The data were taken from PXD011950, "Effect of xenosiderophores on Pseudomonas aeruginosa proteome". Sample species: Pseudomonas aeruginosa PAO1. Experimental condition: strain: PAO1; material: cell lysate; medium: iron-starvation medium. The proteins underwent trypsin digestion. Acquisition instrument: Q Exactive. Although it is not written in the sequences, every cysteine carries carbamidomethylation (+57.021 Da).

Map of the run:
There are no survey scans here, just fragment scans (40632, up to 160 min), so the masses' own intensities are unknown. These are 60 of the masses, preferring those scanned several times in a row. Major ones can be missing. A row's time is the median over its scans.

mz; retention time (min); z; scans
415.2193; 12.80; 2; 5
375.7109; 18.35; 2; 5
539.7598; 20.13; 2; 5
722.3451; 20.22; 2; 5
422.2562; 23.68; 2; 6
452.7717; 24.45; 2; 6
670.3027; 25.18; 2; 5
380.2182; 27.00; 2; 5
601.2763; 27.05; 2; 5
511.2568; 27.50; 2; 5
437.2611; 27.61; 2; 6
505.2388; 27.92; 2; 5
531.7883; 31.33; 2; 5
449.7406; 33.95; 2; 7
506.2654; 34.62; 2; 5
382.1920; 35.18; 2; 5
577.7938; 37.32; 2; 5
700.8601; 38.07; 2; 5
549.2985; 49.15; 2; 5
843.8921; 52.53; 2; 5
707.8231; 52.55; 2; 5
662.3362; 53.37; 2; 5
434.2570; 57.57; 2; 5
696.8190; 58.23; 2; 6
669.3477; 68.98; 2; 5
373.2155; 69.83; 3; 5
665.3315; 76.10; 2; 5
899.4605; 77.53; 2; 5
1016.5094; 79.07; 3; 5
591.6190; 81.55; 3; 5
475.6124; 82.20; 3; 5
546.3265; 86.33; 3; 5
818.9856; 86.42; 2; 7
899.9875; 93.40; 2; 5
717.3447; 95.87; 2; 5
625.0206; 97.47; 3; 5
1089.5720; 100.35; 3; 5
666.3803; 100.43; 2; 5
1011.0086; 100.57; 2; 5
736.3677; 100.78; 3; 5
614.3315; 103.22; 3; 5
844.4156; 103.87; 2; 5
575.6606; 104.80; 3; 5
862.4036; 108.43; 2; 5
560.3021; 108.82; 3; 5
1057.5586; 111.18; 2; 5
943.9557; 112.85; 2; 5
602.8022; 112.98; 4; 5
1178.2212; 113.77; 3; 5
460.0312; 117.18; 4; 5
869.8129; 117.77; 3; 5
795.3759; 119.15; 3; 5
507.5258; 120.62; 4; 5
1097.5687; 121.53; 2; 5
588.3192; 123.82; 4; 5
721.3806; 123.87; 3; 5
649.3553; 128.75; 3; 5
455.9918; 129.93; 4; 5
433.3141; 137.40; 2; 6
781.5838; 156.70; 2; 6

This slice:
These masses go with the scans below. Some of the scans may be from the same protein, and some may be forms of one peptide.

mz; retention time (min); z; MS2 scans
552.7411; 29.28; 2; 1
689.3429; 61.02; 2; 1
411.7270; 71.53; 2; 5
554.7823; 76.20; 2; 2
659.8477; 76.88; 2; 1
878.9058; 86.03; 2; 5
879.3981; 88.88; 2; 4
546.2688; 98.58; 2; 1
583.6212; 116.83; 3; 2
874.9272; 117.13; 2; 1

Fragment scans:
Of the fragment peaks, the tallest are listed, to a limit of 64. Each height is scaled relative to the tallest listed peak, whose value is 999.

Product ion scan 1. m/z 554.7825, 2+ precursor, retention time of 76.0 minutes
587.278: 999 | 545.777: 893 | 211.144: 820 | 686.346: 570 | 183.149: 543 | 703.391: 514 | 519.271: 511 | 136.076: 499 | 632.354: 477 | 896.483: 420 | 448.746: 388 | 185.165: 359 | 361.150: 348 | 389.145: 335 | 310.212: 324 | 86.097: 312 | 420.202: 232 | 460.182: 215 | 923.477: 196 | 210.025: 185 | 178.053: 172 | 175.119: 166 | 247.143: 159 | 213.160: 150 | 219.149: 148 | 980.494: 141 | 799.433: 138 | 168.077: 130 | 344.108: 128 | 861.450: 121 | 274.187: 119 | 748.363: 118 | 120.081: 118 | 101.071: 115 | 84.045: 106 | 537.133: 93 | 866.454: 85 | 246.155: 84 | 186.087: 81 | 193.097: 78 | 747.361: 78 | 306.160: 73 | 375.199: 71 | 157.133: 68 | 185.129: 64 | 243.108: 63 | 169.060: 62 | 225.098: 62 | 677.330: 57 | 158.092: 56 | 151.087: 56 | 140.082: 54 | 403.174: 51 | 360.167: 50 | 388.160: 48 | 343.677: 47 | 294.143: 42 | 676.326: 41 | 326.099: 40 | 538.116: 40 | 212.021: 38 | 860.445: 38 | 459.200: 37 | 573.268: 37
Candidate peptides: {"QGGYALVNMR": "99%"}
Protein: Fe(3+)-pyochelin receptor (fptA, P42512)
What each peak is:
- 545.777: precursor-H2O++
- 703.391: y6
- 519.271: y4
- 136.076: imm(Y)
- 632.354: y5
- 389.145: b4-NH3
- 86.097: imm(L/I)
- 420.202: y3
- 460.182: b5-NH3
- 923.477: y8
- 175.119: y1
- 980.494: y9
- 168.077: b2-H2O
- 101.071: a1
- 84.045: imm(Q-NH3)
- 866.454: y7
- 186.087: b2
- 306.160: y2
- 157.133: int(AL-CO)
- 185.129: int(AL)
- 243.108: b3
- 169.060: b2-NH3
- 225.098: b3-H2O
- 158.092: a2
- 403.174: y3-NH3
- 388.160: b4-H2O
- 459.200: b5-H2O
- 573.268: b6-NH3
Probable second peptide in the scan: IVPIVPDEAR, charge 2, m/z 554.82; its peaks: b2 213.160, y2 246.155, b3 310.212, y3 375.199, y5 587.278, y6 686.346, y7 799.433, y8 896.483

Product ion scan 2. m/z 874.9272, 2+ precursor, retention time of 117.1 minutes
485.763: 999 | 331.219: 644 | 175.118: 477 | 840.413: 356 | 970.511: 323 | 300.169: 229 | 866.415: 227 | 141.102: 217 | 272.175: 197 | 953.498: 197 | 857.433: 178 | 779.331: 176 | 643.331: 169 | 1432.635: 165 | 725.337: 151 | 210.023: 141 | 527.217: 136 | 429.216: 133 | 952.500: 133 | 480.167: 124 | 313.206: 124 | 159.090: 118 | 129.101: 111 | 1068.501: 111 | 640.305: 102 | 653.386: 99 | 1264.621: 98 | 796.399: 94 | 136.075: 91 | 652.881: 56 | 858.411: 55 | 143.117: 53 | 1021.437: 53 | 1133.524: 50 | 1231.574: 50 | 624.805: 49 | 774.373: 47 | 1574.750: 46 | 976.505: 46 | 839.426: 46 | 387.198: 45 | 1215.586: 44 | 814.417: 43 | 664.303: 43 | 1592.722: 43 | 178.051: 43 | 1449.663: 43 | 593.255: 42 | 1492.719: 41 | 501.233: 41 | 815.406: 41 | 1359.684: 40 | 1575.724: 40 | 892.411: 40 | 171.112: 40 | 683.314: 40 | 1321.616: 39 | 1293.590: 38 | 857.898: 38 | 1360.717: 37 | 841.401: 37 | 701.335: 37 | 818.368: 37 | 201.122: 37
Candidate peptides: {"LWSNYDLPWQDRR": "99%"}
Protein: Fe(3+)-pyochelin receptor (fptA, P42512)
What each peak is:
- 485.763: y7++
- 331.219: y2
- 175.118: y1
- 840.413: y6-NH3
- 970.511: y7
- 300.169: b2
- 866.415: precursor-NH3++
- 272.175: a2
- 953.498: y7-NH3
- 857.433: y6
- 779.331: b6
- 1432.635: y11-NH3
- 725.337: y11++
- 527.217: int(PWQD)
- 429.216: y6++
- 952.500: y7-H2O
- 480.167: int(SNYD)
- 313.206: y2-H2O
- 159.090: imm(W)
- 1068.501: y8-NH3
- 136.075: imm(Y)
- 1231.574: y9-NH3
- 624.805: y9++
- 1574.750: b12
- 839.426: y6-H2O
- 387.198: b3
- 664.303: b5
- 1449.663: y11
- 501.233: b4
- 892.411: b7
- 818.368: y12++

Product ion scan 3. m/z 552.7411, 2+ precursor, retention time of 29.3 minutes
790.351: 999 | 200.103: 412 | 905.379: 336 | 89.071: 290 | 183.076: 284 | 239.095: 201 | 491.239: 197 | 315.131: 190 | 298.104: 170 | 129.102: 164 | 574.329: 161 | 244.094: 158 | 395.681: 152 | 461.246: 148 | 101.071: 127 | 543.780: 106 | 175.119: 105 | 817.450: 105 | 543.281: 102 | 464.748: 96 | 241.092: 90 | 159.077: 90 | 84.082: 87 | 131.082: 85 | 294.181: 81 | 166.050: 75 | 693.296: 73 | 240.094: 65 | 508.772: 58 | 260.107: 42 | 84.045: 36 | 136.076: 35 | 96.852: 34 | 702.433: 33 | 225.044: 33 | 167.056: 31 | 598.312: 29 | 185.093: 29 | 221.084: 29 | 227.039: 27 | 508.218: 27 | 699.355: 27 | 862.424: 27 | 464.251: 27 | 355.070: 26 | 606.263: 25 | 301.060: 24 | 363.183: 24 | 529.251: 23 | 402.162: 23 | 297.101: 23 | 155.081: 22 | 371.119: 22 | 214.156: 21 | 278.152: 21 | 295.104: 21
Candidate peptides: {"AQDPSDQGMR": "99%"}
Protein: HlyC/CorC family transporter (PA5362, Q9HTJ8)
What each peak is:
- 790.351: y7
- 200.103: b2
- 905.379: y8
- 183.076: b2-NH3
- 491.239: y4
- 315.131: b3
- 298.104: b3-NH3
- 244.094: int(QD)
- 395.681: y7++
- 101.071: imm(Q)
- 175.119: y1
- 693.296: y6
- 84.045: imm(Q-NH3)
- 185.093: int(PS)
- 508.218: y9-H2O++
- 606.263: y5
- 363.183: y3

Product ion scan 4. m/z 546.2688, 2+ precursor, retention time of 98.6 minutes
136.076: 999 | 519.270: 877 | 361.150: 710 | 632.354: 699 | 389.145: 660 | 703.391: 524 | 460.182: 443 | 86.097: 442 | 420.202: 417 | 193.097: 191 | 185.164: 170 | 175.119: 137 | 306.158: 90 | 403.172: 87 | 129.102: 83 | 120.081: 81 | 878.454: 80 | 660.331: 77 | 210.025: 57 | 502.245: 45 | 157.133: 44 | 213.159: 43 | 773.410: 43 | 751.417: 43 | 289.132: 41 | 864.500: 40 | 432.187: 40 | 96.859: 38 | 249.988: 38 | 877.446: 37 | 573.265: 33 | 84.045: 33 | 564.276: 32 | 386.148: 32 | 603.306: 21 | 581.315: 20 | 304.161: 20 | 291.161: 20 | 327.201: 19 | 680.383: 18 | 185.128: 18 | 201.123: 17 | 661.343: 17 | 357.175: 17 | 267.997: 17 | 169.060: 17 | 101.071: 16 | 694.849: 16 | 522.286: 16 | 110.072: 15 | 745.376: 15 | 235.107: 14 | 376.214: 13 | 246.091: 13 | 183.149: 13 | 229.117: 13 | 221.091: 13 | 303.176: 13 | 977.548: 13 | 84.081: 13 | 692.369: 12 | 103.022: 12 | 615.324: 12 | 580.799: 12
Compared with scan 1, the neutral mass is about 17.03 Da lighter. Shared peaks include that scan's y1, y2, y3, y4, y5 and y6. Shifted by that mass: that scan's b2 to 169.060.
Candidate peptides: {"[Gln->pyro-Glu]-QGGYALVNMR": "99%"}
Protein: Fe(3+)-pyochelin receptor (fptA, P42512)
What each peak is:
- 136.076: imm(Y)
- 519.270: y4
- 361.150: a4
- 632.354: y5
- 389.145: b4
- 703.391: y6
- 460.182: b5
- 86.097: imm(L/I)
- 420.202: y3
- 193.097: int(GY-CO)
- 185.164: int(LV-CO)
- 175.119: y1
- 306.158: y2
- 403.172: y3-NH3
- 502.245: y4-NH3
- 157.133: int(AL-CO)
- 213.159: int(LV)
- 289.132: y2-NH3
- 432.187: a5
- 573.265: b6
- 84.045: a1
- 327.201: int(LVN)
- 185.128: int(AL)
- 169.060: b2
- 101.071: imm(Q)
- 235.107: int(YA)
- 246.091: int(NM)
- 221.091: int(GY)
- 615.324: y5-NH3
Probable second peptide in the scan: QRPQAVALILDEQR, charge 3, m/z 546.31; its peaks: y2 303.176, b5 581.315, y5 660.331, b6 680.383, b7 751.417, y6 773.410, b8 864.500

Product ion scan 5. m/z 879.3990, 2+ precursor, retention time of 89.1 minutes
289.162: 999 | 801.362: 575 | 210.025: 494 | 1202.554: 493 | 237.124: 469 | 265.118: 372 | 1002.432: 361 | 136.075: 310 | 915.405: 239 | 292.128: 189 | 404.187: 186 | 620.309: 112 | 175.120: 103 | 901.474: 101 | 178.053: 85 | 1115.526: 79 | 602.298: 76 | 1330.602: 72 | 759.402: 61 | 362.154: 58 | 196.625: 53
Candidate peptides: {"TYYQSLSNPNWN[Deamidated]NR": "95%"}
Protein: Fe(3+)-pyochelin receptor (fptA, P42512)
What each peak is:
- 289.162: y2
- 801.362: y6
- 1202.554: y10
- 237.124: a2
- 265.118: b2
- 1002.432: y8
- 136.075: imm(Y)
- 915.405: y7
- 292.128: int(YQ)
- 404.187: y3
- 175.120: y1
- 1115.526: y9
- 1330.602: y11

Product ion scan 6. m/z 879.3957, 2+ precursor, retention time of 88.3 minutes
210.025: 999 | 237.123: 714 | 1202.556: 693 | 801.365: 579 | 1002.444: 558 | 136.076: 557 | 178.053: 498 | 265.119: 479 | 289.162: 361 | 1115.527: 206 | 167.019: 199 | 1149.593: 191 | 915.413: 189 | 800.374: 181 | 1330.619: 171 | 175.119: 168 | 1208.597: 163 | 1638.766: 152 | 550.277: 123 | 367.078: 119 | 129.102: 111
Same precursor as scan 5. Shared peaks include that scan's y1, y2, y6, y7, y8, y9, y10 and y11.
Candidate peptides: {"TYYQSLSNPNWN[Deamidated]NR": "85%", "TYYQSLSNPN[Deamidated]WNNR": "5%"}
Positional isomers that this scan does not fully resolve.
Protein: Fe(3+)-pyochelin receptor (fptA, P42512)
What each peak is for the first candidate:
- 237.123: a2
- 1202.556: y10
- 801.365: y6
- 1002.444: y8
- 136.076: imm(Y)
- 265.119: b2
- 289.162: y2
- 1115.527: y9
- 915.413: y7
- 1330.619: y11
- 175.119: y1

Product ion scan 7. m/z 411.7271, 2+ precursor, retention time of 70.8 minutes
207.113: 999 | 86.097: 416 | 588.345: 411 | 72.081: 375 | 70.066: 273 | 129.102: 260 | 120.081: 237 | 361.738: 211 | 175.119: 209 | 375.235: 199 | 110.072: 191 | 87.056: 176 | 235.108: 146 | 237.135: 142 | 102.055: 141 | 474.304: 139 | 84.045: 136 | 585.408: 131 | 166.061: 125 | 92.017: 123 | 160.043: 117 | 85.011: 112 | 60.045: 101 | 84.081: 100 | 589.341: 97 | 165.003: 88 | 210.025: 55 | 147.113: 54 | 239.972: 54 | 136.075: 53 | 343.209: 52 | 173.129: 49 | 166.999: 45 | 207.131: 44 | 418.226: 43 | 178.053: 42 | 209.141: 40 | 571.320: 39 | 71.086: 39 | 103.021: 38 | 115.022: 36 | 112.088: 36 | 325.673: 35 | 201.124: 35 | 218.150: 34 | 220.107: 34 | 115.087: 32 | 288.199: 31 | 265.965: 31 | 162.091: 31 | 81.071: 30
Candidate peptides: {"SFNVSLR": "99%"}
Protein: Fe(3+)-pyochelin receptor (fptA, P42512)
What each peak is:
- 207.113: a2
- 86.097: imm(L/I)
- 588.345: y5
- 72.081: imm(V)
- 120.081: imm(F)
- 175.119: y1
- 375.235: y3
- 87.056: imm(N)
- 235.108: b2
- 474.304: y4
- 60.045: a1
- 173.129: int(SL-CO)
- 571.320: y5-NH3
- 112.088: imm(R-NH3)
- 201.124: int(SL)
- 288.199: y2

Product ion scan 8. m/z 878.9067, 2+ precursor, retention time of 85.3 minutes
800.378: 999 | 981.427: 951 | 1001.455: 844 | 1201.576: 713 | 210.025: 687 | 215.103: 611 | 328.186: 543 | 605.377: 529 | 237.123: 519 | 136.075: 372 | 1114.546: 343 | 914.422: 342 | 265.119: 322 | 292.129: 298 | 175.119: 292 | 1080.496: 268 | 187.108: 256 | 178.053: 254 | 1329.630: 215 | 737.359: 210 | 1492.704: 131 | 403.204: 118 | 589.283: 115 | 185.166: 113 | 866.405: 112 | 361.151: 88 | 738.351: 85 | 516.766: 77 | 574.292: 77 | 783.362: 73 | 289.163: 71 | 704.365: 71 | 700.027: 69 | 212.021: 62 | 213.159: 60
Relative to scan 6, the neutral mass is about 0.98 Da lighter. Shared peaks include that scan's b2, y1 and y2. Moved by the same mass: scan 6's y6 to 800.378, y7 to 914.422, y8 to 1001.455, y9 to 1114.546, y10 to 1201.576.
Candidate peptides: {"TYYQSLSNPNWNNR": "99%"}
Protein: Fe(3+)-pyochelin receptor (fptA, P42512)
What each peak is:
- 800.378: y6
- 1001.455: y8
- 1201.576: y10
- 237.123: a2
- 136.075: imm(Y)
- 1114.546: y9
- 914.422: y7
- 265.119: b2
- 292.129: int(YQ)
- 175.119: y1
- 1329.630: y11
- 1492.704: y12
- 403.204: y3
- 589.283: y4
- 738.351: b6-H2O
- 783.362: y6-NH3
- 289.163: y2

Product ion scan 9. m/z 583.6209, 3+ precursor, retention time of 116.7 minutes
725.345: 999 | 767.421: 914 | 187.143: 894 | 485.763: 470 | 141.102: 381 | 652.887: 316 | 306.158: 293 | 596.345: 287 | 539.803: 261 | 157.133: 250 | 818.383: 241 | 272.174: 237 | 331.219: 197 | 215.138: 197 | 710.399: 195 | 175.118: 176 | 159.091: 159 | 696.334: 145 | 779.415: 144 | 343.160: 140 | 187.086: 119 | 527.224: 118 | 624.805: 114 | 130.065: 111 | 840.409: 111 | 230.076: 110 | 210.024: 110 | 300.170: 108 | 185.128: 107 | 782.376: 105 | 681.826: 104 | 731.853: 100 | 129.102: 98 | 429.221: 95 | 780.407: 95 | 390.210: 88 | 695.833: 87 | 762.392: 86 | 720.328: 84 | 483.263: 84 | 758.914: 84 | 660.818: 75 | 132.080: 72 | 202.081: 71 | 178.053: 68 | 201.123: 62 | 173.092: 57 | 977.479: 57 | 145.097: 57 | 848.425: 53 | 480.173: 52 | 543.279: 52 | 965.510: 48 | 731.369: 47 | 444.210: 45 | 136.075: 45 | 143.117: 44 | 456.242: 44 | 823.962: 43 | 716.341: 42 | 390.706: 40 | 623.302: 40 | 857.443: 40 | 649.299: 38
The same neutral mass as scan 2, at another charge and at about the same time. Recurring here: that scan's y1, y2, y6, y6++, y7++, y9++, y11++ and y12++.
Candidate peptides: {"LWSNYDLPWQDRR": "99%"}
Protein: Fe(3+)-pyochelin receptor (fptA, P42512)
What each peak is:
- 725.345: y11++
- 485.763: y7++
- 818.383: y12++
- 272.174: a2
- 331.219: y2
- 175.118: y1
- 159.091: imm(W)
- 527.224: int(PWQD)
- 624.805: y9++
- 840.409: y6-NH3
- 300.170: b2
- 681.826: y10++
- 429.221: y6++
- 480.173: int(SNYD)
- 543.279: y8++
- 136.075: imm(Y)
- 716.341: y11-H2O++
- 857.443: y6

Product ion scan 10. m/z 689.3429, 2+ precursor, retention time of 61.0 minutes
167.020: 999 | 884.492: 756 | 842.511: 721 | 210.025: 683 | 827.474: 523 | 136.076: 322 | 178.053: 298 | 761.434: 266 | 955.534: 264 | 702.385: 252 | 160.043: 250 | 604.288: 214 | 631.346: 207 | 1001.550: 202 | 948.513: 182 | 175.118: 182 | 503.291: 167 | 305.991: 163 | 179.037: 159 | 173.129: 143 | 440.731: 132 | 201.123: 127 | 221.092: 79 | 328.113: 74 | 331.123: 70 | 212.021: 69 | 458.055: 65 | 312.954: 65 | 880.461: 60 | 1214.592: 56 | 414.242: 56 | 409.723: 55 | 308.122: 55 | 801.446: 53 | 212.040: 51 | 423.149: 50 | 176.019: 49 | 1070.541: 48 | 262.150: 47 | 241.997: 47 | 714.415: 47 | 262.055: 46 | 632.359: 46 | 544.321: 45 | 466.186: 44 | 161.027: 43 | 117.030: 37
Candidate peptides: {"YGSDAGPVQAGISR": "99%"}
Protein: Probable secretion protein (PA4142, Q9HWN9)
What each peak is:
- 884.492: y9
- 827.474: y8
- 136.076: imm(Y)
- 955.534: y10
- 631.346: y6
- 175.118: y1
- 503.291: y5
- 221.092: b2
- 331.123: int(GSDA)
- 1214.592: y13
- 414.242: y8++
- 308.122: b3
- 423.149: b4
- 1070.541: y11
- 262.150: y2

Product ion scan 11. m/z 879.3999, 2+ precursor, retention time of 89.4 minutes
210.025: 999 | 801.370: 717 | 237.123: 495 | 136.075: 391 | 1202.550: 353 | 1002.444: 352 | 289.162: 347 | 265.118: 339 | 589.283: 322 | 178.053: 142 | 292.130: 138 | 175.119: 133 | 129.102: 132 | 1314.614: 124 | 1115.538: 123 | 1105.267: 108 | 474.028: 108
The same precursor as scan 5 and at about the same time. A modification may sit on another residue here, which would move the fragments between the two sites. The peaks in common include scan 5's b2, y1, y2, y6, y8, y9 and y10.
Candidate peptides: {"TYYQSLSNPN[Deamidated]WNNR": "90%", "TYYQSLSNPNWN[Deamidated]NR": "5%"}
Positional isomers that this scan does not fully resolve.
Protein: Fe(3+)-pyochelin receptor (fptA, P42512)
What each peak is for the first candidate:
- 801.370: y6
- 237.123: a2
- 136.075: imm(Y)
- 1202.550: y10
- 1002.444: y8
- 289.162: y2
- 265.118: b2
- 589.283: y4
- 292.130: int(YQ)
- 175.119: y1
- 1115.538: y9

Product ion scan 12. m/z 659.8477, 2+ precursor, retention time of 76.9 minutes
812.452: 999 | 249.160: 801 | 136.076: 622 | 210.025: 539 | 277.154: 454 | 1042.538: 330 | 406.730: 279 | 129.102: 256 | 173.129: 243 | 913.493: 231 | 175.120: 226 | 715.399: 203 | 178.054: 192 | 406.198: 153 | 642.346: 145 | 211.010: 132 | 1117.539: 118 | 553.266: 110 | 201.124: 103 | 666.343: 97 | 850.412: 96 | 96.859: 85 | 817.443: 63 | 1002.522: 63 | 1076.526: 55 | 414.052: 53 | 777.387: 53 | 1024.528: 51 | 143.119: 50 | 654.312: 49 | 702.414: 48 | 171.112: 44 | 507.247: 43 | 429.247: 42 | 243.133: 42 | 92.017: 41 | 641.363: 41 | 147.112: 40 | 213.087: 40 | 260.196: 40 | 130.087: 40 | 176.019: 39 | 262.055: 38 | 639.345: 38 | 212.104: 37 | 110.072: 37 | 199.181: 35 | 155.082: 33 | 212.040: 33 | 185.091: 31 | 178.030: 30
Candidate peptides: {"YLETPPSAAELK": "99%"}
Protein: Arsenate reductase (PA0950, Q9I508)
What each peak is:
- 812.452: y8
- 249.160: a2
- 136.076: imm(Y)
- 277.154: b2
- 1042.538: y10
- 406.730: y8++
- 129.102: y1-H2O
- 913.493: y9
- 715.399: y7
- 406.198: b3
- 1024.528: y10-H2O
- 507.247: b4
- 243.133: int(LE)
- 147.112: y1
- 260.196: y2
- 130.087: y1-NH3
- 185.091: int(PS)

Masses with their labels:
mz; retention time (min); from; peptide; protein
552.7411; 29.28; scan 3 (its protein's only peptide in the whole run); AQDPSDQGMR; HlyC/CorC family transporter (Q9HTJ8) (rests on one peptide)
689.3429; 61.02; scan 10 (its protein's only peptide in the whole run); YGSDAGPVQAGISR; Probable secretion protein (Q9HWN9) (rests on one peptide)
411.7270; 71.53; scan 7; SFNVSLR; fptA
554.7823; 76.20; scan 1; QGGYALVNMR; fptA
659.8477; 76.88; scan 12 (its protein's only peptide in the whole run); YLETPPSAAELK; Arsenate reductase (Q9I508) (rests on one peptide)
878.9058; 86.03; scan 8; TYYQSLSNPNWNNR; fptA
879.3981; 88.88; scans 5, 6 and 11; TYYQSLSNPNWN[Deamidated]NR; fptA
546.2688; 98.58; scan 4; [Gln->pyro-Glu]-QGGYALVNMR; fptA
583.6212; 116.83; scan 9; LWSNYDLPWQDRR; fptA
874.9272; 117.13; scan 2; LWSNYDLPWQDRR; fptA

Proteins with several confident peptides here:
- Scans 1, 2, 4, 5, 6, 7, 8, 9 and 11: 4 peptides of Fe(3+)-pyochelin receptor (fptA, P42512). These scans cover residues 625-637, 661-670, 692-705 and 711-717 of its 720 residues.